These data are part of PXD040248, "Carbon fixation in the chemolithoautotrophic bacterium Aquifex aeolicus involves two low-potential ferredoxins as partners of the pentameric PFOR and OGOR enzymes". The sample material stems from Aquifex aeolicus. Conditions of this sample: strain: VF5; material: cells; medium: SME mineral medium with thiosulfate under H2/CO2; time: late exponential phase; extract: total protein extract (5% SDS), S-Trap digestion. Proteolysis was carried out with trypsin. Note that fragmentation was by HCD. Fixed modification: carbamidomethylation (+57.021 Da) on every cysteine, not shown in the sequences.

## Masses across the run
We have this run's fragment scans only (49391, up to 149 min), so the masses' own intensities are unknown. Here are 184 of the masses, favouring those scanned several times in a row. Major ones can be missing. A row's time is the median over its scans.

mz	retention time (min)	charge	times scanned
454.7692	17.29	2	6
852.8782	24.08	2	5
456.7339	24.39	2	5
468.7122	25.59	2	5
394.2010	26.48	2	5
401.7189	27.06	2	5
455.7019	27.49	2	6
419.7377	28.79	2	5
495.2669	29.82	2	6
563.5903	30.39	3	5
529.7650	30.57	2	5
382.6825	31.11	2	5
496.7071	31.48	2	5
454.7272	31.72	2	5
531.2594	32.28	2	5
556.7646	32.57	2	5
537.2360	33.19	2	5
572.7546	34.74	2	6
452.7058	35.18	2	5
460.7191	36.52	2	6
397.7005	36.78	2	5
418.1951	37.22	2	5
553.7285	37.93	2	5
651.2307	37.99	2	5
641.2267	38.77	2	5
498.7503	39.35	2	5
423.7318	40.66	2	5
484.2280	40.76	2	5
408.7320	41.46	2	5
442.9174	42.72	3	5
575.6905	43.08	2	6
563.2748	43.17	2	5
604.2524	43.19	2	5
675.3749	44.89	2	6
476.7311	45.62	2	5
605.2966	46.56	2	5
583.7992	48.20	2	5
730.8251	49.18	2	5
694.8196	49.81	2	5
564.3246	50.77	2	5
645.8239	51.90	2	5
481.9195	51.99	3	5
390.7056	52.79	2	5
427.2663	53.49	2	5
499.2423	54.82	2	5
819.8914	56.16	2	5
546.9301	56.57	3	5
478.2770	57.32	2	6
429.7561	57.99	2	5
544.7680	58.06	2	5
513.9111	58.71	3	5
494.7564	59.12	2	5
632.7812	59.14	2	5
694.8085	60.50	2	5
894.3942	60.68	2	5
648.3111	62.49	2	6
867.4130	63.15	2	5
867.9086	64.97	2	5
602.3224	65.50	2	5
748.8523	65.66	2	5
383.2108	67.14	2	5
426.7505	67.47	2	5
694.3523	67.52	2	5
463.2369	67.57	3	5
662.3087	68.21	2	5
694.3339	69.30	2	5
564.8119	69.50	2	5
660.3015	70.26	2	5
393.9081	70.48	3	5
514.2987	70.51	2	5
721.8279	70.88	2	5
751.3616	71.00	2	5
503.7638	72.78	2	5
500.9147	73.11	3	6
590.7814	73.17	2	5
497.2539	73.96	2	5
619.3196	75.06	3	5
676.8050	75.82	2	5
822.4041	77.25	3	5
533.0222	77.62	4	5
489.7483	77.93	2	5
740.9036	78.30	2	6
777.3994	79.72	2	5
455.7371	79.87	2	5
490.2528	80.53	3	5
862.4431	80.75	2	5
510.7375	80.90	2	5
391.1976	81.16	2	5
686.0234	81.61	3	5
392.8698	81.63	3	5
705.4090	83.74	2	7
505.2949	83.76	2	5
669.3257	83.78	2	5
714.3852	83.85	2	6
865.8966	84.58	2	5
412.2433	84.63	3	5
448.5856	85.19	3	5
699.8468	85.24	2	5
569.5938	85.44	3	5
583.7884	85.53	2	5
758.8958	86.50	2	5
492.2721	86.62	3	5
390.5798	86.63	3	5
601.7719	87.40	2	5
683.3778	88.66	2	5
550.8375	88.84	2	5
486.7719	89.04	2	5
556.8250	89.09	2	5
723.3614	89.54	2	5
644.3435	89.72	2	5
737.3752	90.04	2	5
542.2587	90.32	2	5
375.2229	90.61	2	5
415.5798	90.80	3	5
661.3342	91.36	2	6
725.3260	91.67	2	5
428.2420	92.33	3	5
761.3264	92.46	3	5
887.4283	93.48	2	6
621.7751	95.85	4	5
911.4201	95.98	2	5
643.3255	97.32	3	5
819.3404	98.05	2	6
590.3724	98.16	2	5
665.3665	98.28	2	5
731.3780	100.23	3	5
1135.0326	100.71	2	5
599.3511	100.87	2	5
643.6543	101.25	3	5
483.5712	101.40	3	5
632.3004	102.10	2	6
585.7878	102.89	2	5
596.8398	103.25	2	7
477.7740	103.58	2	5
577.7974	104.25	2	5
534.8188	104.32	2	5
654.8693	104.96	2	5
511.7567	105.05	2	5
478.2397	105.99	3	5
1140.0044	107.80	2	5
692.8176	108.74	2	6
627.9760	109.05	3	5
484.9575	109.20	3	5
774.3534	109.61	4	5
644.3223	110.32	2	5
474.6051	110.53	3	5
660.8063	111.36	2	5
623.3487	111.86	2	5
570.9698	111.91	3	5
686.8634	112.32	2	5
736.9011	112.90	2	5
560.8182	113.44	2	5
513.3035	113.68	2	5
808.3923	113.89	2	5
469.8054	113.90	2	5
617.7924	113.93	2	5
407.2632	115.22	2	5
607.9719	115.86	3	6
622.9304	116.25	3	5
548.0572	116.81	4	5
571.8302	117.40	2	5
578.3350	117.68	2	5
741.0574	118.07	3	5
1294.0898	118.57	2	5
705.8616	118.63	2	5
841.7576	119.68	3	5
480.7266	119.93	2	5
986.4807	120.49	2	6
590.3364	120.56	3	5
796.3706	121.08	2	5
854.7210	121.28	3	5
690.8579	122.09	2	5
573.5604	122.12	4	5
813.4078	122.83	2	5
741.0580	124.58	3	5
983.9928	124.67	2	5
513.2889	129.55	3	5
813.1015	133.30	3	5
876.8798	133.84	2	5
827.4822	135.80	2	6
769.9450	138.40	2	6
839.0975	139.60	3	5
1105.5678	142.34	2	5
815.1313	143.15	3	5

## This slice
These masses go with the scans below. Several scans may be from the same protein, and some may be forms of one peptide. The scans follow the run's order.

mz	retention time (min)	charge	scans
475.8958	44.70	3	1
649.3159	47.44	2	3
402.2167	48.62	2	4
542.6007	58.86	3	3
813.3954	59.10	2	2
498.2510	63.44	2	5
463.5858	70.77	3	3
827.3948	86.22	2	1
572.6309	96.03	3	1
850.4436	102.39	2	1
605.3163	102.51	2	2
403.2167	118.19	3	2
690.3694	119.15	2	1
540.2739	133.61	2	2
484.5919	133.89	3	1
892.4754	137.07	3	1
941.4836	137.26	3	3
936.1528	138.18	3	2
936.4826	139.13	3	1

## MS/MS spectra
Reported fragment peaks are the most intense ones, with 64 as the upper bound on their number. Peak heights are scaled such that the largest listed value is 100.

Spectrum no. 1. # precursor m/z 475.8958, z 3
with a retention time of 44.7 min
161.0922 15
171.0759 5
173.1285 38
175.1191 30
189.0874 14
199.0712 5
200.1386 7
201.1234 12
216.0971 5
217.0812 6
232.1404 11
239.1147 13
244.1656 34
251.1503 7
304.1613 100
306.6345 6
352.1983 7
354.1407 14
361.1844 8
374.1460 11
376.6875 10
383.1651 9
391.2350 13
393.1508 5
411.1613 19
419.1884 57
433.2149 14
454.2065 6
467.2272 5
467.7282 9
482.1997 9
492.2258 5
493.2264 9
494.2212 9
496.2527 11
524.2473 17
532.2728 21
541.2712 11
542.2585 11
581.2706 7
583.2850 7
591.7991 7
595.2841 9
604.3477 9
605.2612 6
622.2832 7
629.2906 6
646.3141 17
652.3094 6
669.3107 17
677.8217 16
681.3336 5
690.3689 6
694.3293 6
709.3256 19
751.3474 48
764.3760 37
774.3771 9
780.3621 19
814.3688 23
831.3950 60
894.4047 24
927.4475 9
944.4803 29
Putative peptide: AGDTHLGGANIDER, high
From: Chaperone protein DnaK (dnaK, O67118)
Interpreted peaks:
- y1, 175.1191
- internal-DT-CO, 189.0874
- internal-DT-H2O, 199.0712
- a3, 216.0971
- internal-DT, 217.0812
- internal-TH, 239.1147
- internal-HL, 251.1503
- y2, 304.1613
- internal-THL, 352.1983
- internal-DTH, 354.1407
- internal-GDTH, 411.1613
- y3, 419.1884
- a5, 454.2065
- internal-DTHL, 467.2272
- b5, 482.1997
- y4, 532.2728
- y10^2, 541.2712
- y11-NH3^2, 583.2850
- y11^2, 591.7991
- b6, 595.2841
- y5-NH3, 629.2906
- y5, 646.3141
- b7, 652.3094
- y13-NH3^2, 669.3107
- y13^2, 677.8217
- a8, 681.3336
- b8, 709.3256
- y7, 774.3771
- b9, 780.3621
- y8-NH3, 814.3688
- y8, 831.3950
- b10, 894.4047
- y9-NH3, 927.4475
- y9, 944.4803

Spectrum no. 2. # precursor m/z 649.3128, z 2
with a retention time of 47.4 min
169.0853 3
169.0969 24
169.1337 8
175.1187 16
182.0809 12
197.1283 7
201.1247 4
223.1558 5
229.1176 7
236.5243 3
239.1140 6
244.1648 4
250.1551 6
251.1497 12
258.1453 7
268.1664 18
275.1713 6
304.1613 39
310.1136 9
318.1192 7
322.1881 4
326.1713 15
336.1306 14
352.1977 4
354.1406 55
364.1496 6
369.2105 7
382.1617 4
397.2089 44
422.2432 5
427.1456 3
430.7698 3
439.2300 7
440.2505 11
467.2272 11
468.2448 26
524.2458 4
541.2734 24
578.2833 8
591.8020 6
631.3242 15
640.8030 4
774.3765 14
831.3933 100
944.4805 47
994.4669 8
Relative to scan 1, the neutral mass is about 128.05 Da lighter. Shared peaks include scan 1's y1, y2, y7, y8, y9, y10^2 and y11^2. Shifted by that mass: that scan's b5 to 354.1406 (b3 here), b6 to 467.2272 (b4 here), b7 to 524.2458 (b5 here).
Putative peptide: DTHLGGANIDER, high
From: Chaperone protein DnaK (dnaK, O67118)
Interpreted peaks:
- y1, 175.1187
- internal-ID-CO, 201.1247
- internal-HL-CO, 223.1558
- internal-ID, 229.1176
- internal-TH, 239.1140
- internal-HL, 251.1497
- y2, 304.1613
- b3-H2O, 336.1306
- internal-THL, 352.1977
- b3, 354.1406
- a4, 439.2300
- b4, 467.2272
- b5, 524.2458
- y10^2, 541.2734
- y11^2, 591.8020
- precursor-NH3^2, 640.8030
- y7, 774.3765
- y8, 831.3933
- y9, 944.4805
- b10, 994.4669

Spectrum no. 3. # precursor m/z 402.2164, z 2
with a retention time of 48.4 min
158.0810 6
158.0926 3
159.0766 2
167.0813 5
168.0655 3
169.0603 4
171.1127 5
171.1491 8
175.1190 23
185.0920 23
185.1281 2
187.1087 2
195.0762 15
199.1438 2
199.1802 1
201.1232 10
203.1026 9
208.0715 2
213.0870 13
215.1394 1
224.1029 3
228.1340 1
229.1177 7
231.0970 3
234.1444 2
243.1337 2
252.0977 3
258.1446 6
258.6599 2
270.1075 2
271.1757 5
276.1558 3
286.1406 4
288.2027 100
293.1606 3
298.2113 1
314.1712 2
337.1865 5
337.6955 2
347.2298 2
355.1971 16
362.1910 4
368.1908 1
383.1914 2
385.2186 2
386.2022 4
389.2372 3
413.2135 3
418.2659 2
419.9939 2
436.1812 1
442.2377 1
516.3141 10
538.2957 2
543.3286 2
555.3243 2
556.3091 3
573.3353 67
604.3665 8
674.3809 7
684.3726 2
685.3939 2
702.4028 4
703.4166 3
Putative peptide: ETGIDLR, high
From: Chaperone protein DnaK (dnaK, O67118)
Interpreted peaks:
- y1-NH3, 158.0926
- internal-TG, 159.0766
- internal-GI, 171.1127
- y1, 175.1190
- internal-ID-CO, 201.1232
- a2, 203.1026
- b2-H2O, 213.0870
- internal-ID, 229.1177
- b2, 231.0970
- y4^2, 258.6599
- b3-H2O, 270.1075
- y2-NH3, 271.1757
- internal-GID, 286.1406
- y2, 288.2027
- y6^2, 337.6955
- b4-H2O, 383.1914
- y3-H2O, 385.2186
- y3-NH3, 386.2022
- y4, 516.3141
- y5-H2O, 555.3243
- y5-NH3, 556.3091
- y5, 573.3353
- y6, 674.3809

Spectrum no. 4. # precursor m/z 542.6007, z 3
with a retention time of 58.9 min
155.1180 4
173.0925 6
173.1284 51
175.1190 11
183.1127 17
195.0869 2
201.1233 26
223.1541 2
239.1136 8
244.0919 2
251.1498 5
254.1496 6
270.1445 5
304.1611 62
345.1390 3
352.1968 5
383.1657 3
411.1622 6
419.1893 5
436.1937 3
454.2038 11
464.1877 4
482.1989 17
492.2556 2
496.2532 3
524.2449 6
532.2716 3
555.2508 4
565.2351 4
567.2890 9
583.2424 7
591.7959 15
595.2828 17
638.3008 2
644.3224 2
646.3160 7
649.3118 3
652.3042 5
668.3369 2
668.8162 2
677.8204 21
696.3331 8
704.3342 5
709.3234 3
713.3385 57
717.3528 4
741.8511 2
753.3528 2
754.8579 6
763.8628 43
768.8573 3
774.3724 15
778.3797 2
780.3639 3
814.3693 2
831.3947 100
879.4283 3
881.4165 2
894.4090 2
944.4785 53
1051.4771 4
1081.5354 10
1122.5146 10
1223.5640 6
Against scan 1, this peptide measures about 200.11 Da heavier. Shared peaks include scan 1's y3, y4, y5, y7, y8, y9, y11^2 and y13^2.
Putative peptide: VTAGDTHLGGANIDER, high
From: Chaperone protein DnaK (dnaK, O67118)
Interpreted peaks:
- internal-TA, 173.0925
- a2, 173.1284
- y1, 175.1190
- b2-H2O, 183.1127
- b2, 201.1233
- internal-HL-CO, 223.1541
- internal-TH, 239.1136
- internal-AGD, 244.0919
- internal-HL, 251.1498
- b3-H2O, 254.1496
- y2, 304.1611
- internal-TAGD, 345.1390
- internal-THL, 352.1968
- internal-GDTH, 411.1622
- y3, 419.1893
- y4, 532.2716
- y11^2, 591.7959
- y5, 646.3160
- y12^2, 649.3118
- y13-H2O^2, 668.8162
- y13^2, 677.8204
- y14-H2O^2, 704.3342
- y14^2, 713.3385
- y6, 717.3528
- y15-H2O^2, 754.8579
- y15^2, 763.8628
- y7, 774.3724
- y8-NH3, 814.3693
- y8, 831.3947
- y9, 944.4785
- y10, 1081.5354

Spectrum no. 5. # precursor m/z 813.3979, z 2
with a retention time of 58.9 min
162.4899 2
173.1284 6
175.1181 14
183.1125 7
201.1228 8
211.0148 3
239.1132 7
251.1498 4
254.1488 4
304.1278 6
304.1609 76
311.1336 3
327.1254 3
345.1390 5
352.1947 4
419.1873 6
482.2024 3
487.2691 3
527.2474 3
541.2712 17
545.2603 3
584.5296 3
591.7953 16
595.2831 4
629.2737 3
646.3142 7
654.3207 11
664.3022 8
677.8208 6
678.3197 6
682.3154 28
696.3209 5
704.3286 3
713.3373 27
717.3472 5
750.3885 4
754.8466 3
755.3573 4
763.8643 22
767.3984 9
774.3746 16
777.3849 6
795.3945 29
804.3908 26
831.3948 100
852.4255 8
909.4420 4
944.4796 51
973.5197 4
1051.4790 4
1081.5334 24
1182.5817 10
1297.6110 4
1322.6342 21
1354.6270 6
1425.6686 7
The same neutral mass as scan 4, at another charge and at about the same time. Shared peaks include that scan's y7, y8, y9, y10, y11^2, y13^2, y14^2 and y15^2.
Putative peptide: VTAGDTHLGGANIDER, high
From: Chaperone protein DnaK (dnaK, O67118)
Interpreted peaks:
- a2, 173.1284
- y1, 175.1181
- b2-H2O, 183.1125
- b2, 201.1228
- internal-TH, 239.1132
- internal-HL, 251.1498
- b3-H2O, 254.1488
- y2, 304.1609
- internal-TAGD, 345.1390
- internal-THL, 352.1947
- y3, 419.1873
- b6-H2O, 527.2474
- y10^2, 541.2712
- b6, 545.2603
- y11^2, 591.7953
- y5, 646.3142
- a7, 654.3207
- b7-H2O, 664.3022
- y13^2, 677.8208
- y13^2 M+1, 678.3197
- b7, 682.3154
- y14-H2O^2, 704.3286
- y14^2, 713.3373
- y6, 717.3472
- y15-NH3^2, 755.3573
- y15^2, 763.8643
- a8, 767.3984
- y7, 774.3746
- b8-H2O, 777.3849
- b8, 795.3945
- precursor-H2O^2, 804.3908
- y8, 831.3948
- b9, 852.4255
- b10, 909.4420
- y9, 944.4796
- y10, 1081.5334
- y11, 1182.5817
- y12, 1297.6110
- b14, 1322.6342
- y13, 1354.6270
- y14, 1425.6686

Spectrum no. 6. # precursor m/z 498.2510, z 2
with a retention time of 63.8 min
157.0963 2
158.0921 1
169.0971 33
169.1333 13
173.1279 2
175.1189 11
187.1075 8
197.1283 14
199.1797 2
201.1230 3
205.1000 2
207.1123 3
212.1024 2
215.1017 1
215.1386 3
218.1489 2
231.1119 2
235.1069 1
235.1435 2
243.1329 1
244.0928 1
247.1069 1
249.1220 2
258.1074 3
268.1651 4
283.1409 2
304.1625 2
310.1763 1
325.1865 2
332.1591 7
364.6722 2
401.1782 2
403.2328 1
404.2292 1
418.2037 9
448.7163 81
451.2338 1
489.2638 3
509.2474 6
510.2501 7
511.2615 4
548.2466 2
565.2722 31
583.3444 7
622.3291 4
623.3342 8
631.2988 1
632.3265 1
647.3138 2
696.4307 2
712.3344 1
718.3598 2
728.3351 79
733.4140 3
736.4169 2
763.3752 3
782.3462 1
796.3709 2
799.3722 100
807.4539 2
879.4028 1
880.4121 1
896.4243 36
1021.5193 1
Putative peptide: VPAYFNER, high
From: Chaperone protein DnaK (dnaK, O67118)
Interpreted peaks:
- y1-NH3, 158.0921
- internal-PA, 169.0971
- a2, 169.1333
- y1, 175.1189
- b2, 197.1283
- internal-AY-CO, 207.1123
- internal-AY, 235.1069
- internal-NE, 244.0928
- b3, 268.1651
- y4^2, 283.1409
- y2, 304.1625
- internal-PAY, 332.1591
- y5^2, 364.6722
- y3-NH3, 401.1782
- y3, 418.2037
- y7^2, 448.7163
- y4-NH3, 548.2466
- y4, 565.2722
- y5, 728.3351
- y6-NH3, 782.3462
- y6, 799.3722
- y7-NH3, 879.4028
- y7-NH3 M+1, 880.4121
- y7, 896.4243

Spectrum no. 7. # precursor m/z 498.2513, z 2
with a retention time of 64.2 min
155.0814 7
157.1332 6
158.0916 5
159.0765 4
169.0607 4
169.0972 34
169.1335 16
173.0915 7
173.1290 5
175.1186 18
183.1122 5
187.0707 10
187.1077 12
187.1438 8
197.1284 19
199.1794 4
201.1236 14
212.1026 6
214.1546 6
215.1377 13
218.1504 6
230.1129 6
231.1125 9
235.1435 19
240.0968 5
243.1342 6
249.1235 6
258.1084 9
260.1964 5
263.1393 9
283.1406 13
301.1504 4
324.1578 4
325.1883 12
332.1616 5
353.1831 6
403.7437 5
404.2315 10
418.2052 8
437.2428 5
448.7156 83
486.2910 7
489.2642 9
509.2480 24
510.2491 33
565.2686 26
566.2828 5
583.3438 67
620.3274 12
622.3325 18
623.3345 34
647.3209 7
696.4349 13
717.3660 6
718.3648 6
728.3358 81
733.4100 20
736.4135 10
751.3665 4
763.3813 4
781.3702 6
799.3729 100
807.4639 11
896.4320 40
The same precursor as scan 6 and at about the same time. Shared peaks include scan 6's y1, y3, y4, y4^2, y5, y6, y7 and y7^2.
Putative peptide: VPAYFNER, high
From: Chaperone protein DnaK (dnaK, O67118)
Interpreted peaks:
- y1-NH3, 158.0916
- internal-PA, 169.0972
- a2, 169.1335
- y1, 175.1186
- b2, 197.1284
- y4^2, 283.1406
- internal-PAY, 332.1616
- y3, 418.2052
- y7^2, 448.7156
- y4, 565.2686
- y5, 728.3358
- y6-H2O, 781.3702
- y6, 799.3729
- y7, 896.4320

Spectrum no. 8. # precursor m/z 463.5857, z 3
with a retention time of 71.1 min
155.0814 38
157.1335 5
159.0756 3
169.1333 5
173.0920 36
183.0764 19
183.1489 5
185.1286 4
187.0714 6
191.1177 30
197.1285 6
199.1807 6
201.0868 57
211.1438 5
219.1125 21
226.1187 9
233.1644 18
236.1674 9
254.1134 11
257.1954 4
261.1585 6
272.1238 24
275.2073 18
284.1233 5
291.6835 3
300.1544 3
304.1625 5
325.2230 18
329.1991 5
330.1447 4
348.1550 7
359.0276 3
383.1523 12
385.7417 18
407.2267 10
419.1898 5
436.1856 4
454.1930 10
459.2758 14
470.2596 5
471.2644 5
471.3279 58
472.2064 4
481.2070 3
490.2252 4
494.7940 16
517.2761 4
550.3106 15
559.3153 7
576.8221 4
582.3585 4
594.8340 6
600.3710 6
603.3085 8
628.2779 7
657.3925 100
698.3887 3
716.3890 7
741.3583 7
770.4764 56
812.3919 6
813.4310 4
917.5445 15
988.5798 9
Putative peptide: EAAEAFLGEPVKK, high
From: Chaperone protein DnaK (dnaK, O67118)
Interpreted peaks:
- internal-GE-CO, 159.0756
- internal-PV-CO, 169.1333
- a2, 173.0920
- b2-H2O, 183.0764
- internal-GE, 187.0714
- internal-AF-CO, 191.1177
- internal-PV, 197.1285
- b2, 201.0868
- internal-AF, 219.1125
- internal-FL-CO, 233.1644
- y4^2, 236.1674
- b3-H2O, 254.1134
- y2-H2O, 257.1954
- internal-FL, 261.1585
- b3, 272.1238
- y2, 275.2073
- internal-GEP, 284.1233
- y5-H2O^2, 291.6835
- internal-LGE, 300.1544
- internal-PVK, 325.2230
- y6^2, 329.1991
- internal-EAF-H2O, 330.1447
- internal-EAF, 348.1550
- b4-H2O, 383.1523
- y7^2, 385.7417
- internal-AEAF, 419.1898
- b5-H2O, 454.1930
- y8^2, 459.2758
- y4, 471.3279
- b5, 472.2064
- y9^2, 494.7940
- y10-H2O^2, 550.3106
- y10^2, 559.3153
- y5-H2O, 582.3585
- y11^2, 594.8340
- y5, 600.3710
- y6, 657.3925
- y7, 770.4764
- y8, 917.5445
- y9, 988.5798

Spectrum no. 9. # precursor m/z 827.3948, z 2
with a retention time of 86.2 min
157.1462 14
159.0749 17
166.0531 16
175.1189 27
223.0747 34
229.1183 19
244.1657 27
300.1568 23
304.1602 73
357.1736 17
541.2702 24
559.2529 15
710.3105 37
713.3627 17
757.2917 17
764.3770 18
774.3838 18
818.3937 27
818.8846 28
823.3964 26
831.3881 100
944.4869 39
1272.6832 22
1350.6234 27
Relative to scan 5, this peptide measures about 27.99 Da heavier. Shared peaks include scan 5's y1, y2, y7, y8, y9 and y10^2. Moved by the same mass: scan 5's b2 to 229.1183, b7 to 710.3105, b8 to 823.3964, b14 to 1350.6234.
Putative peptide: (+27.99)-VTAGDTHLGGANIDER, fairly high
From: Chaperone protein DnaK (dnaK, O67118)
Interpreted peaks:
- y1, 175.1189
- b2, 229.1183
- b3, 300.1568
- y2, 304.1602
- b4, 357.1736
- y10^2, 541.2702
- b7, 710.3105
- y7, 774.3838
- precursor-H2O^2, 818.3937
- precursor-NH3^2, 818.8846
- b8, 823.3964
- y8, 831.3881
- y9, 944.4869
- b14, 1350.6234

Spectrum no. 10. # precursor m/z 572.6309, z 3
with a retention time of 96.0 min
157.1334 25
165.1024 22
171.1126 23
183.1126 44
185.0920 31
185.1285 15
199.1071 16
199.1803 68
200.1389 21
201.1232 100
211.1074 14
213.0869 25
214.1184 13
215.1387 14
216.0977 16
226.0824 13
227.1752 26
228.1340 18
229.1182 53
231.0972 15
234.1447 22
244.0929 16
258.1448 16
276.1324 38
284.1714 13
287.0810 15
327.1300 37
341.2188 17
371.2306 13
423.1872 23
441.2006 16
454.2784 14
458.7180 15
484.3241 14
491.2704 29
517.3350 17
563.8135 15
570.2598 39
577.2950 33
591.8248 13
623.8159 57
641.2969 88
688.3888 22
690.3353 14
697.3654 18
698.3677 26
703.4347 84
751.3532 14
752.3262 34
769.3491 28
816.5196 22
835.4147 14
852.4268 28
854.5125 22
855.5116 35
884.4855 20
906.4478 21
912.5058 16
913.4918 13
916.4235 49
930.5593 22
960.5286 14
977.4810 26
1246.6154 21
Putative peptide: ILNEPTAAAM(+15.99)AYGLHK, high
From: Chaperone protein DnaK (dnaK, O67118)
Interpreted peaks:
- a2, 199.1803
- b2, 227.1752
- y2, 284.1714
- b3, 341.2188
- y4, 454.2784
- y12^2, 623.8159
- y7, 835.4147
- y8, 906.4478
- y9-CH4SO, 913.4918
- y9, 977.4810
- y12, 1246.6154
Another precursor seems to contribute: DPNISVALVSK, charge 2, m/z 571.82; its peaks: b2 213.0869, y2 234.1447, b3 327.1300, y5 517.3350, y7 703.4347, y8 816.5196, y9 930.5593

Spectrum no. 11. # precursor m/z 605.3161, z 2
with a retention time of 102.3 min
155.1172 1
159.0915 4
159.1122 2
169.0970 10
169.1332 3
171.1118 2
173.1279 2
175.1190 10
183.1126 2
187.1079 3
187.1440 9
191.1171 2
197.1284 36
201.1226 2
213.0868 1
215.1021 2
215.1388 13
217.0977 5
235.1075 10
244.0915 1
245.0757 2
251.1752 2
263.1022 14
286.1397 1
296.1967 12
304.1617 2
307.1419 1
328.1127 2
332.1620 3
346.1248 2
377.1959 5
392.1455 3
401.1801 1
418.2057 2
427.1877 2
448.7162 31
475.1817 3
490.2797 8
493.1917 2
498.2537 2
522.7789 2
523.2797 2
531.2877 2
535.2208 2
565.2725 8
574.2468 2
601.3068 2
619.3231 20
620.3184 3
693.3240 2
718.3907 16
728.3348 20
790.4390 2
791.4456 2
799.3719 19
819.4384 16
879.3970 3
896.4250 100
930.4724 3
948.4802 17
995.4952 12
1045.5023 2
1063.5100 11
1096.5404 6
Against scan 7, this peptide measures about 214.13 Da heavier. Recurring here: scan 7's y1, y3, y4, y5, y6, y7 and y7^2.
Putative peptide: ITVPAYFNER, high
From: Chaperone protein DnaK (dnaK, O67118)
Interpreted peaks:
- internal-PA, 169.0970
- internal-TV-CO, 173.1279
- y1, 175.1190
- internal-TV-H2O, 183.1126
- a2, 187.1440
- b2-H2O, 197.1284
- internal-TV, 201.1226
- b2, 215.1388
- internal-AY, 235.1075
- internal-NE, 244.0915
- b3-H2O, 296.1967
- y2, 304.1617
- internal-PAY, 332.1620
- y3-NH3, 401.1801
- y3, 418.2057
- y7^2, 448.7162
- y8^2, 498.2537
- y4, 565.2725
- y5, 728.3348
- y6, 799.3719
- y7-NH3, 879.3970
- y7, 896.4250
- y8, 995.4952
- y9, 1096.5404

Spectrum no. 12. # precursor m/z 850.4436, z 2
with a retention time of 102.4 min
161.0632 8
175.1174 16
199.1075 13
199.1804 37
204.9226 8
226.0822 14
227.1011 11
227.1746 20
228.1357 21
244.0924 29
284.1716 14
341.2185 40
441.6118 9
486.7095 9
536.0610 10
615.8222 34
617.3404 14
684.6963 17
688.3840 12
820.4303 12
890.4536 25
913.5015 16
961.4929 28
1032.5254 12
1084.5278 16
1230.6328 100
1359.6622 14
Compared with scan 10, this peptide measures about 16.00 Da lighter. The peaks in common include that scan's b2, b3 and y2. Shifted by that mass, divided by the ion's charge: that scan's y8 to 890.4536, y9 to 961.4929, y12 to 1230.6328, y12^2 to 615.8222.
Putative peptide: ILNEPTAAAMAYGLHK, high
From: Chaperone protein DnaK (dnaK, O67118)
Interpreted peaks:
- internal-PT, 199.1075
- a2, 199.1804
- internal-NE-H2O, 226.0822
- internal-EP, 227.1011
- b2, 227.1746
- internal-LN, 228.1357
- internal-NE, 244.0924
- y2, 284.1716
- b3, 341.2185
- y12^2, 615.8222
- y5, 617.3404
- y6, 688.3840
- y8, 890.4536
- y9, 961.4929
- y10, 1032.5254
- y12, 1230.6328
- y13, 1359.6622

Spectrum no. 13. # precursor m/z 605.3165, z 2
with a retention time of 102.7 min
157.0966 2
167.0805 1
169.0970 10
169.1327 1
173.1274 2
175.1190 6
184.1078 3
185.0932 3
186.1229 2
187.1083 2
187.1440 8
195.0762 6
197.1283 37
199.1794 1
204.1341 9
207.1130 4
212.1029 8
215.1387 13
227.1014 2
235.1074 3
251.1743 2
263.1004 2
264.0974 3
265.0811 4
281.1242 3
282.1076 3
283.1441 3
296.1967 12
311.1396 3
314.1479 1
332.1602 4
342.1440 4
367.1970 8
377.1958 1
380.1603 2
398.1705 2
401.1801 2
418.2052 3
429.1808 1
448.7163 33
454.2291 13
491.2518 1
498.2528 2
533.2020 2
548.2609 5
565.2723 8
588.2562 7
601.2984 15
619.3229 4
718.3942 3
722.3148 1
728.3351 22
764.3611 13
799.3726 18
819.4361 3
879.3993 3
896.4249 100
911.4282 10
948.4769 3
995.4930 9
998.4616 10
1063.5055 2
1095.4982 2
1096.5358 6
Same precursor as scan 11 and at about the same time. Shared peaks include that scan's y4, y5, y6, y7, y7^2, y8, y8^2 and y9.
Putative peptide: ITVPAYFNER, high
From: Chaperone protein DnaK (dnaK, O67118)
Interpreted peaks:
- internal-PA, 169.0970
- y1, 175.1190
- a2, 187.1440
- b2-H2O, 197.1283
- internal-AY-CO, 207.1130
- b2, 215.1387
- internal-AY, 235.1074
- internal-YF-CO, 283.1441
- b3-H2O, 296.1967
- internal-YF, 311.1396
- internal-PAY, 332.1602
- y3-NH3, 401.1801
- y3, 418.2052
- y7^2, 448.7163
- y8^2, 498.2528
- y4, 565.2723
- internal-PAYFNE, 722.3148
- y5, 728.3351
- y6, 799.3726
- y7-NH3, 879.3993
- y7, 896.4249
- y8, 995.4930
- y9, 1096.5358

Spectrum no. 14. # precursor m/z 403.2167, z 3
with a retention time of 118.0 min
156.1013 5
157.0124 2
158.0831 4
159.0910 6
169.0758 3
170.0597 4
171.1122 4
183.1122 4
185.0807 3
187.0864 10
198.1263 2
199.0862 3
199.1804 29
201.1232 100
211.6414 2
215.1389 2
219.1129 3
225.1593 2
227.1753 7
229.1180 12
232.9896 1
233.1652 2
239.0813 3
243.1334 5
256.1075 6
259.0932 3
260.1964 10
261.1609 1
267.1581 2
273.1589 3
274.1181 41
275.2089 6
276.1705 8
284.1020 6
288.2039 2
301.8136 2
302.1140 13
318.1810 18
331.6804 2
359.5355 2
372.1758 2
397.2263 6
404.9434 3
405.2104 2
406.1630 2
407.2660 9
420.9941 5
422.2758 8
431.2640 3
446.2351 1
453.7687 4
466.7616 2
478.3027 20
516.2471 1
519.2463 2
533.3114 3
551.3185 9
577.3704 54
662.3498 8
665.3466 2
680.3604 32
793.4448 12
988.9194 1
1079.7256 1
Putative peptide: DWLIEEFKK, high
From: Chaperone protein DnaK (dnaK, O67118)
Interpreted peaks:
- imm(W), 159.0910
- y3^2, 211.6414
- y4-H2O^2, 267.1581
- a2, 274.1181
- y2, 275.2089
- b2-H2O, 284.1020
- b2, 302.1140
- y5-H2O^2, 331.6804
- internal-IEE, 372.1758
- y6^2, 397.2263
- internal-EFK, 405.2104
- internal-EEF, 406.1630
- y3, 422.2758
- y7^2, 453.7687
- internal-IEEF, 519.2463
- y4-H2O, 533.3114
- y4, 551.3185
- y5-H2O, 662.3498
- y5, 680.3604
- y6, 793.4448

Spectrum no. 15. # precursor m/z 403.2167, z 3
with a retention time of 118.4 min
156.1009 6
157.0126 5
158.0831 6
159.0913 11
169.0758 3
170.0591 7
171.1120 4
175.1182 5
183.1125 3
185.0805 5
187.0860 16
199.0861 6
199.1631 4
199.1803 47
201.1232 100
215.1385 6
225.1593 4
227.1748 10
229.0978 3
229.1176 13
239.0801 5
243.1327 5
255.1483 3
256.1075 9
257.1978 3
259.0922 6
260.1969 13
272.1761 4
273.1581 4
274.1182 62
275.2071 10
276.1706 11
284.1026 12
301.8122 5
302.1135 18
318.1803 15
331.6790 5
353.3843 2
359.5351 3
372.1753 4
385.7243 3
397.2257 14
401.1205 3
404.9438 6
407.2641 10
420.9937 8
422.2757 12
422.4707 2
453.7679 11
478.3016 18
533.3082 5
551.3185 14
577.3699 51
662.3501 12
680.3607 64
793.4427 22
The same precursor as scan 14 and at about the same time. The peaks in common include scan 14's b2, y2, y3, y4, y5, y6, y6^2 and y7^2.
Putative peptide: DWLIEEFKK, high
From: Chaperone protein DnaK (dnaK, O67118)
Interpreted peaks:
- imm(W), 159.0913
- y2-H2O, 257.1978
- a2, 274.1182
- y2, 275.2071
- b2-H2O, 284.1026
- b2, 302.1135
- y5-H2O^2, 331.6790
- internal-IEE, 372.1753
- y6^2, 397.2257
- y3, 422.2757
- y7^2, 453.7679
- y4-H2O, 533.3082
- y4, 551.3185
- y5-H2O, 662.3501
- y5, 680.3607
- y6, 793.4427

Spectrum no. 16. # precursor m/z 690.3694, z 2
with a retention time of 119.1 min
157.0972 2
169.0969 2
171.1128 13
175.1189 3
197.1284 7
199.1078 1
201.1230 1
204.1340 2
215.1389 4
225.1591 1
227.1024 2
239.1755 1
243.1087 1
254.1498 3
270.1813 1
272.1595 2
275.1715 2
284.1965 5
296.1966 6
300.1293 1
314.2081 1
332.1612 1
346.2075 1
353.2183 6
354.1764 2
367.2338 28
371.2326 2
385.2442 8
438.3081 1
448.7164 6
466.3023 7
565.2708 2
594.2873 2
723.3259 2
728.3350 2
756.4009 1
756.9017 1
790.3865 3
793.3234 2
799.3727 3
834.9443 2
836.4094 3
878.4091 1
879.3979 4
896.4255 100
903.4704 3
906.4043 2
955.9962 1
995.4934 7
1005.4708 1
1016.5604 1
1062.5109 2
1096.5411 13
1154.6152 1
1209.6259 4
Compared with scan 13, the neutral mass is about 170.11 Da heavier. Shared peaks include scan 13's y1, y4, y5, y6, y7, y7^2, y8 and y9. Shifted by that mass: scan 13's b2 to 385.2442 (b4 here).
Putative peptide: AVITVPAYFNER, high
From: Chaperone protein DnaK (dnaK, O67118)
Interpreted peaks:
- internal-PA, 169.0969
- b2, 171.1128
- y1, 175.1189
- internal-VP, 197.1284
- internal-TV, 201.1230
- internal-IT, 215.1389
- b3, 284.1965
- internal-VIT-H2O, 296.1966
- internal-VIT, 314.2081
- internal-PAY, 332.1612
- b4-H2O, 367.2338
- b4, 385.2442
- y7^2, 448.7164
- b5-H2O, 466.3023
- y4, 565.2708
- y5, 728.3350
- y6, 799.3727
- y7-H2O, 878.4091
- y7-NH3, 879.3979
- y7, 896.4255
- y8, 995.4934
- y9, 1096.5411
- y10, 1209.6259

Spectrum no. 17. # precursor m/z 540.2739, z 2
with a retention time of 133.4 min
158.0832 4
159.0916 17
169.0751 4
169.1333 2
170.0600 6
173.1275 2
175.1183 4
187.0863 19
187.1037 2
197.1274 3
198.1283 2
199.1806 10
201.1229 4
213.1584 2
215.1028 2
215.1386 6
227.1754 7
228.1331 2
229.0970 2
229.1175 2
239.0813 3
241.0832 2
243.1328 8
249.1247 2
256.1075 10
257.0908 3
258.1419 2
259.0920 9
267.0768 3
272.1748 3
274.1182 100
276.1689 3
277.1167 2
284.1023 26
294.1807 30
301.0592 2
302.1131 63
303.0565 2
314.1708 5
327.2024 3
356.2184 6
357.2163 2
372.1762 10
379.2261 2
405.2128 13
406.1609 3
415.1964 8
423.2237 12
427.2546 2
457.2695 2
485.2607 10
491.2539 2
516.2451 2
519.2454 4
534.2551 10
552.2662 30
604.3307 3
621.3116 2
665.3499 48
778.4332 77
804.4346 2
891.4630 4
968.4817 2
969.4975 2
Relative to scan 14, the neutral mass is about 128.10 Da lighter. The peaks in common include scan 14's b2. Moved by the same mass: that scan's y3 to 294.1807 (y2 here), y4 to 423.2237 (y3 here), y5 to 552.2662 (y4 here), y6 to 665.3499 (y5 here).
Putative peptide: DWLIEEFK, high
From: Chaperone protein DnaK (dnaK, O67118)
Interpreted peaks:
- imm(W), 159.0916
- internal-LI-CO, 199.1806
- internal-IE-CO, 215.1386
- internal-LI, 227.1754
- internal-EE-H2O, 241.0832
- internal-IE, 243.1328
- internal-EF-CO, 249.1247
- internal-EE, 259.0920
- a2, 274.1182
- y2-H2O, 276.1689
- internal-EF, 277.1167
- b2-H2O, 284.1023
- y2, 294.1807
- b2, 302.1131
- internal-LIE, 356.2184
- internal-IEE, 372.1762
- y3-H2O, 405.2128
- internal-EEF, 406.1609
- b3, 415.1964
- y3, 423.2237
- internal-LIEE, 485.2607
- internal-IEEF, 519.2454
- y4-H2O, 534.2551
- y4, 552.2662
- y5, 665.3499
- y6, 778.4332

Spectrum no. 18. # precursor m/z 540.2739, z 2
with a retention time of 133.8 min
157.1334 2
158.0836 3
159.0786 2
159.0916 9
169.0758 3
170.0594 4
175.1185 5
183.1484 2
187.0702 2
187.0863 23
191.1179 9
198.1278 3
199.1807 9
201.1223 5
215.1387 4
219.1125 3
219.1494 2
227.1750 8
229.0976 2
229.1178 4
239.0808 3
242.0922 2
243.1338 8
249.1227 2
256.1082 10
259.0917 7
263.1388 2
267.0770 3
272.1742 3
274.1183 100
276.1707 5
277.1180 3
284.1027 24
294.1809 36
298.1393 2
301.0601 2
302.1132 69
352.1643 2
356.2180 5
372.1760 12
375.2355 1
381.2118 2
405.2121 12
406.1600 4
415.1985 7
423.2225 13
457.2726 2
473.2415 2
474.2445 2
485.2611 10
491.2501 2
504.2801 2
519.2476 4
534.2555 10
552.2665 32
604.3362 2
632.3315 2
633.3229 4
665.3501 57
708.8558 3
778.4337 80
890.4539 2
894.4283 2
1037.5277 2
The same precursor as scan 17 and at about the same time. Shared peaks include that scan's b2, b3, y2, y3, y4, y5 and y6.
Putative peptide: DWLIEEFK, high
From: Chaperone protein DnaK (dnaK, O67118)
Interpreted peaks:
- imm(W), 159.0916
- internal-LI-CO, 199.1807
- internal-IE-CO, 215.1387
- internal-LI, 227.1750
- internal-IE, 243.1338
- internal-EF-CO, 249.1227
- internal-EE, 259.0917
- a2, 274.1183
- y2-H2O, 276.1707
- internal-EF, 277.1180
- b2-H2O, 284.1027
- y2, 294.1809
- b2, 302.1132
- internal-LIE, 356.2180
- internal-IEE, 372.1760
- y3-H2O, 405.2121
- internal-EEF, 406.1600
- b3, 415.1985
- y3, 423.2225
- y7-NH3^2, 474.2445
- internal-LIEE, 485.2611
- internal-IEEF, 519.2476
- y4-H2O, 534.2555
- y4, 552.2665
- y5, 665.3501
- y6, 778.4337

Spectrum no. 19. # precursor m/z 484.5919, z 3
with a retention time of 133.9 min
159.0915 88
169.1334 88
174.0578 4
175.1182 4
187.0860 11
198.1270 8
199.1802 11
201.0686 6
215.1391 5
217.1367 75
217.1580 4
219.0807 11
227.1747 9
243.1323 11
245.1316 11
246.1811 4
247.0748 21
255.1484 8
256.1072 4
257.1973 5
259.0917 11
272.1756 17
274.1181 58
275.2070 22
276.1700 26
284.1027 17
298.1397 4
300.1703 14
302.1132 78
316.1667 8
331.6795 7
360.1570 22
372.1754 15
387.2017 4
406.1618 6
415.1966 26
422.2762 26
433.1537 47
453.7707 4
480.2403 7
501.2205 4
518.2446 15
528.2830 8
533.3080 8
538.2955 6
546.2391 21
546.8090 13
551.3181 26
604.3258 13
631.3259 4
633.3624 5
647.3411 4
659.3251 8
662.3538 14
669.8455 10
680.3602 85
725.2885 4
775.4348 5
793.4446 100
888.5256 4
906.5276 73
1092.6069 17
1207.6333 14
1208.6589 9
Relative to scan 14, this peptide measures about 244.13 Da heavier. Shared peaks include scan 14's y2, y3, y4, y5, y6 and y7^2. Shifted by that mass: scan 14's b2 to 546.2391 (b4 here).
Putative peptide: IMDWLIEEFKK, high
From: Chaperone protein DnaK (dnaK, O67118)
Interpreted peaks:
- imm(W), 159.0915
- internal-LI-CO, 199.1802
- internal-IE-CO, 215.1391
- a2, 217.1367
- internal-MD-CO, 219.0807
- internal-LI, 227.1747
- internal-IE, 243.1323
- b2, 245.1316
- internal-MD, 247.0748
- y2-H2O, 257.1973
- internal-EE, 259.0917
- internal-WL-CO, 272.1756
- internal-DW-CO, 274.1181
- y2, 275.2070
- internal-FK, 276.1700
- internal-WL, 300.1703
- internal-DW, 302.1132
- y5-H2O^2, 331.6795
- b3, 360.1570
- internal-IEE, 372.1754
- internal-EEF, 406.1618
- internal-DWL, 415.1966
- y3, 422.2762
- internal-MDW, 433.1537
- y7^2, 453.7707
- a4, 518.2446
- internal-DWLI, 528.2830
- y4-H2O, 533.3080
- y8-NH3^2, 538.2955
- b4, 546.2391
- y8^2, 546.8090
- y4, 551.3181
- y9^2, 604.3258
- a5, 631.3259
- b5, 659.3251
- y5-H2O, 662.3538
- y10^2, 669.8455
- y5, 680.3602
- y6-H2O, 775.4348
- y6, 793.4446
- y7-H2O, 888.5256
- y7, 906.5276
- y8, 1092.6069
- y9, 1207.6333

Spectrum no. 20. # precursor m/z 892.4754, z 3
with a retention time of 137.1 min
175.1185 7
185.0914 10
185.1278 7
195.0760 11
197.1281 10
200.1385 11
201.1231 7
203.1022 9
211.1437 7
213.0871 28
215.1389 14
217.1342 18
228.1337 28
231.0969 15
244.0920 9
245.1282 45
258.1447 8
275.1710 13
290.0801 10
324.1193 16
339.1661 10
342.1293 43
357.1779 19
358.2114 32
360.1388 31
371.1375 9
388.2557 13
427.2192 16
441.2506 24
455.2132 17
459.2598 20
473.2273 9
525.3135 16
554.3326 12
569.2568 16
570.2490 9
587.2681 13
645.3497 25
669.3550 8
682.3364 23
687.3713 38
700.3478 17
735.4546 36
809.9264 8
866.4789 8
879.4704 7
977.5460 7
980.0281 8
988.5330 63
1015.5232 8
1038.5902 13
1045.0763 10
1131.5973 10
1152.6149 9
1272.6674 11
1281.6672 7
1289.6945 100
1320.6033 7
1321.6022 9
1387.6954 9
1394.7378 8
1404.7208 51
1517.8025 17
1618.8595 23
Putative peptide: ETEINLPFITIDPNTNQPLHLQK, high
From: Chaperone protein DnaK (dnaK, O67118)
Interpreted peaks:
- internal-IT-H2O, 197.1281
- internal-IN-CO, 200.1385
- a2, 203.1022
- internal-LP, 211.1437
- b2-H2O, 213.0871
- internal-IT, 215.1389
- internal-PF-CO, 217.1342
- internal-IN, 228.1337
- b2, 231.0969
- internal-PF, 245.1282
- y2-NH3, 258.1447
- y2, 275.1710
- internal-EIN-H2O, 339.1661
- b3-H2O, 342.1293
- internal-EIN, 357.1779
- internal-LPF, 358.2114
- b3, 360.1388
- y3, 388.2557
- internal-TIDP, 427.2192
- b4-H2O, 455.2132
- internal-PFIT, 459.2598
- b4, 473.2273
- y4, 525.3135
- b5-H2O, 569.2568
- b5, 587.2681
- y11^2, 645.3497
- b6-H2O, 682.3364
- internal-PFITID, 687.3713
- b6, 700.3478
- y6, 735.4546
- y14^2, 809.9264
- y15^2, 866.4789
- y8, 977.5460
- y17-NH3^2, 980.0281
- y17^2, 988.5330
- y18^2, 1045.0763
- y11-NH3, 1272.6674
- y11, 1289.6945
- y12-NH3, 1387.6954
- y12, 1404.7208
- y13, 1517.8025
- y14, 1618.8595

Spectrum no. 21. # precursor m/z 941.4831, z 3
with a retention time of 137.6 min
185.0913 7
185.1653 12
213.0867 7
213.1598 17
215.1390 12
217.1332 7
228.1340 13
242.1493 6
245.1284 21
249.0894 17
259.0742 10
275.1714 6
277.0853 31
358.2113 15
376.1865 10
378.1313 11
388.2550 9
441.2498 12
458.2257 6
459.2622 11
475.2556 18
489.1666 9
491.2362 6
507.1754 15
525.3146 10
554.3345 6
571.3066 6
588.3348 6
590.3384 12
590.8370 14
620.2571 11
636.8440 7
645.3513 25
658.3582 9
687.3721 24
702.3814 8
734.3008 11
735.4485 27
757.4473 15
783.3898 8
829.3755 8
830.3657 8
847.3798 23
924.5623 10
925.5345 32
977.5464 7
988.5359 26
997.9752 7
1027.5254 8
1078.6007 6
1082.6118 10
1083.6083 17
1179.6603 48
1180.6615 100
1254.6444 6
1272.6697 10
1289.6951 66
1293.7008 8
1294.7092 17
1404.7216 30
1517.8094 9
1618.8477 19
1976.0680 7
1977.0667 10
Against scan 20, this peptide measures about 147.02 Da heavier. Shared peaks include that scan's y6, y8, y11, y11^2, y12, y13, y14 and y17^2. Shifted by that mass: scan 20's b4 to 620.2571 (b5 here), b5 to 734.3008 (b6 here), b6 to 847.3798 (b7 here).
Putative peptide: M(+15.99)ETEINLPFITIDPNTNQPLHLQK, high
From: Chaperone protein DnaK (dnaK, O67118)
Interpreted peaks:
- b2-CH4SO, 213.0867
- internal-IT, 215.1390
- internal-PF-CO, 217.1332
- internal-IN, 228.1340
- internal-LQ, 242.1493
- internal-PF, 245.1284
- a2, 249.0894
- b2-H2O, 259.0742
- y2, 275.1714
- b2, 277.0853
- internal-LPF, 358.2113
- b3, 378.1313
- y3, 388.2550
- internal-TEIN, 458.2257
- internal-PFIT, 459.2622
- b4-H2O, 489.1666
- b4, 507.1754
- y4, 525.3146
- b5, 620.2571
- y11-NH3^2, 636.8440
- y11^2, 645.3513
- internal-PFITID, 687.3721
- b6, 734.3008
- y6, 735.4485
- b7-CH4SO, 783.3898
- b7-H2O, 829.3755
- b7-NH3, 830.3657
- b7, 847.3798
- y8, 977.5464
- y17^2, 988.5359
- y9, 1078.6007
- y11-NH3, 1272.6697
- y11, 1289.6951
- y12, 1404.7216
- y13, 1517.8094
- y14, 1618.8477
- y17, 1976.0680
- y17 M+1, 1977.0667
Another precursor seems to contribute: VIFDLNPPEVPLGETLK, charge 2, m/z 941.02; its peaks: b2 213.1598, b4 475.2556, b5 588.3348, b6 702.3814, y7 757.4473, y10 1082.6118, y11 1179.6603, y12 1293.7008

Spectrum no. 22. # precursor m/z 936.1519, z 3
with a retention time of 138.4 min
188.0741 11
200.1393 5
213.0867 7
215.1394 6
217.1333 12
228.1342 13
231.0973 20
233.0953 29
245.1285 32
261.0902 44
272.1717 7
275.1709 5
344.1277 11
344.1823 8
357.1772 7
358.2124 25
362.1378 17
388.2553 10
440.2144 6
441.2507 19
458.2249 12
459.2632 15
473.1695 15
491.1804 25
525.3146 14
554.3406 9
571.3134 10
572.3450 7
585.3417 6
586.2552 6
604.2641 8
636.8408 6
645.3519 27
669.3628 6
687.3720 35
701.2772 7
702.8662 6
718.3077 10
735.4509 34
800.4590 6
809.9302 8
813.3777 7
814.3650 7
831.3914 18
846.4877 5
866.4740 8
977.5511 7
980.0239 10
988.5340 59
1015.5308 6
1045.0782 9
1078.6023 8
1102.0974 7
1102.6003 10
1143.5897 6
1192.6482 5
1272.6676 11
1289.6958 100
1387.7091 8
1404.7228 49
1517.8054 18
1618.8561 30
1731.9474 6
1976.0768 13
Compared with scan 21, the neutral mass is about 15.99 Da lighter. Shared peaks include scan 21's y9, y11, y11^2, y12, y13, y14, y17 and y17^2. Shifted by that mass: scan 21's b2 to 261.0902, b3 to 362.1378, b4 to 491.1804, b5 to 604.2641, b6 to 718.3077.
Putative peptide: METEINLPFITIDPNTNQPLHLQK, high
From: Chaperone protein DnaK (dnaK, O67118)
Interpreted peaks:
- internal-IN-CO, 200.1393
- internal-DP, 213.0867
- internal-IT, 215.1394
- internal-PF-CO, 217.1333
- internal-IN, 228.1342
- internal-ET, 231.0973
- a2, 233.0953
- internal-PF, 245.1285
- b2, 261.0902
- y2, 275.1709
- b3-H2O, 344.1277
- internal-TEI, 344.1823
- internal-EIN, 357.1772
- internal-LPF, 358.2124
- b3, 362.1378
- y3, 388.2553
- internal-IDPN, 440.2144
- internal-TEIN, 458.2249
- internal-PFIT, 459.2632
- b4-H2O, 473.1695
- b4, 491.1804
- y4, 525.3146
- internal-PFITI, 572.3450
- b5-H2O, 586.2552
- b5, 604.2641
- y11-NH3^2, 636.8408
- y11^2, 645.3519
- internal-PFITID, 687.3720
- b6-NH3, 701.2772
- y12^2, 702.8662
- b6, 718.3077
- y6, 735.4509
- y14^2, 809.9302
- b7-H2O, 813.3777
- b7-NH3, 814.3650
- b7, 831.3914
- y7-NH3, 846.4877
- y15^2, 866.4740
- y8, 977.5511
- y17-NH3^2, 980.0239
- y17^2, 988.5340
- y18^2, 1045.0782
- y9, 1078.6023
- y19^2, 1102.0974
- y19^2 M+1, 1102.6003
- y10, 1192.6482
- y11-NH3, 1272.6676
- y11, 1289.6958
- y12, 1404.7228
- y13, 1517.8054
- y14, 1618.8561
- y15, 1731.9474
- y17, 1976.0768

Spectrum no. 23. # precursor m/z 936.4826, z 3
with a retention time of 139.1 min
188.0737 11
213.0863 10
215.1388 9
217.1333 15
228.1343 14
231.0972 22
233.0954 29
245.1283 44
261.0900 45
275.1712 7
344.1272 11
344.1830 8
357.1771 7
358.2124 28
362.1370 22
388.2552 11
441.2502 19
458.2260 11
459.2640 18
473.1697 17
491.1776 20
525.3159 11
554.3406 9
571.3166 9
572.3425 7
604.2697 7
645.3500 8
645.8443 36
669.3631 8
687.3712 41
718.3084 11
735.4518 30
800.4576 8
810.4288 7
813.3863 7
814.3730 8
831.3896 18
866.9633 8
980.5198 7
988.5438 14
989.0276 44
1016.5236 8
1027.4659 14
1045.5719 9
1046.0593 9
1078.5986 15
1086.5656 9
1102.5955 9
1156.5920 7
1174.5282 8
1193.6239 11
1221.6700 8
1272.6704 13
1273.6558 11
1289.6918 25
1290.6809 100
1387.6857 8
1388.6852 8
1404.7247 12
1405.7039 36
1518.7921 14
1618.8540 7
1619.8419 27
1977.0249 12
Relative to scan 22, this peptide measures about 0.99 Da heavier. Shared peaks include that scan's b5, b6, b7, y2, y3, y4, y6 and y9. Shifted by that mass, divided by the ion's charge: that scan's y10 to 1193.6239, y11 to 1290.6809, y11^2 to 645.8443, y12 to 1405.7039, y13 to 1518.7921.
Putative peptide: METEINLPFITIDPN(+0.98)TNQPLHLQK, fairly high
From: Chaperone protein DnaK (dnaK, O67118)
Interpreted peaks:
- internal-DP, 213.0863
- internal-IT, 215.1388
- internal-PF-CO, 217.1333
- internal-IN, 228.1343
- internal-ET, 231.0972
- a2, 233.0954
- internal-PF, 245.1283
- b2, 261.0900
- y2, 275.1712
- b3-H2O, 344.1272
- internal-TEI, 344.1830
- internal-EIN, 357.1771
- internal-LPF, 358.2124
- b3, 362.1370
- y3, 388.2552
- internal-TEIN, 458.2260
- internal-PFIT, 459.2640
- b4-H2O, 473.1697
- b4, 491.1776
- y4, 525.3159
- internal-PFITI, 572.3425
- b5, 604.2697
- y11^2, 645.8443
- internal-PFITID, 687.3712
- b6, 718.3084
- y6, 735.4518
- y14^2, 810.4288
- b7-H2O, 813.3863
- b7-NH3, 814.3730
- b7, 831.3896
- y15^2, 866.9633
- y17-NH3^2, 980.5198
- y17^2, 989.0276
- y18^2, 1045.5719
- y9, 1078.5986
- y19^2, 1102.5955
- y10, 1193.6239
- y11-H2O, 1272.6704
- y11-NH3, 1273.6558
- y11, 1290.6809
- y12-H2O, 1387.6857
- y12-NH3, 1388.6852
- y12, 1405.7039
- y13, 1518.7921
- y14, 1619.8419
- y17, 1977.0249

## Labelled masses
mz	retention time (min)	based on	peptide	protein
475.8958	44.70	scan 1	AGDTHLGGANIDER	dnaK
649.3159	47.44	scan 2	DTHLGGANIDER	dnaK
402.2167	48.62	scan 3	ETGIDLR	dnaK
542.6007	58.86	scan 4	VTAGDTHLGGANIDER	dnaK
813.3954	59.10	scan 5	VTAGDTHLGGANIDER	dnaK
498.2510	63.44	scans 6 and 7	VPAYFNER	dnaK
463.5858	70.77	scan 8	EAAEAFLGEPVKK	dnaK
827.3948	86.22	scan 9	(+27.99)-VTAGDTHLGGANIDER	dnaK
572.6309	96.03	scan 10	ILNEPTAAAM(+15.99)AYGLHK	dnaK
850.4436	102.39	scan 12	ILNEPTAAAMAYGLHK	dnaK
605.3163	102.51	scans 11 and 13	ITVPAYFNER	dnaK
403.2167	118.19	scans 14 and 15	DWLIEEFKK	dnaK
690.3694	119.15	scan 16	AVITVPAYFNER	dnaK
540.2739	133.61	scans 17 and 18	DWLIEEFK	dnaK
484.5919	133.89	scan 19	IMDWLIEEFKK	dnaK
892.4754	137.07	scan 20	ETEINLPFITIDPNTNQPLHLQK	dnaK
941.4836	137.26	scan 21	M(+15.99)ETEINLPFITIDPNTNQPLHLQK	dnaK
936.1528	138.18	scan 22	METEINLPFITIDPNTNQPLHLQK	dnaK
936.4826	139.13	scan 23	METEINLPFITIDPN(+0.98)TNQPLHLQK	dnaK

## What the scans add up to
- Scans 1, 2, 3, 4, 5, 6, 7, 8, 9, 10, 11, 12, 13, 14, 15, 16, 17, 18, 19, 20, 21, 22 and 23: 14 peptides of Chaperone protein DnaK (dnaK, O67118). These scans cover residues 129-153, 172-187, 219-252 and 276-299 of its 632 residues.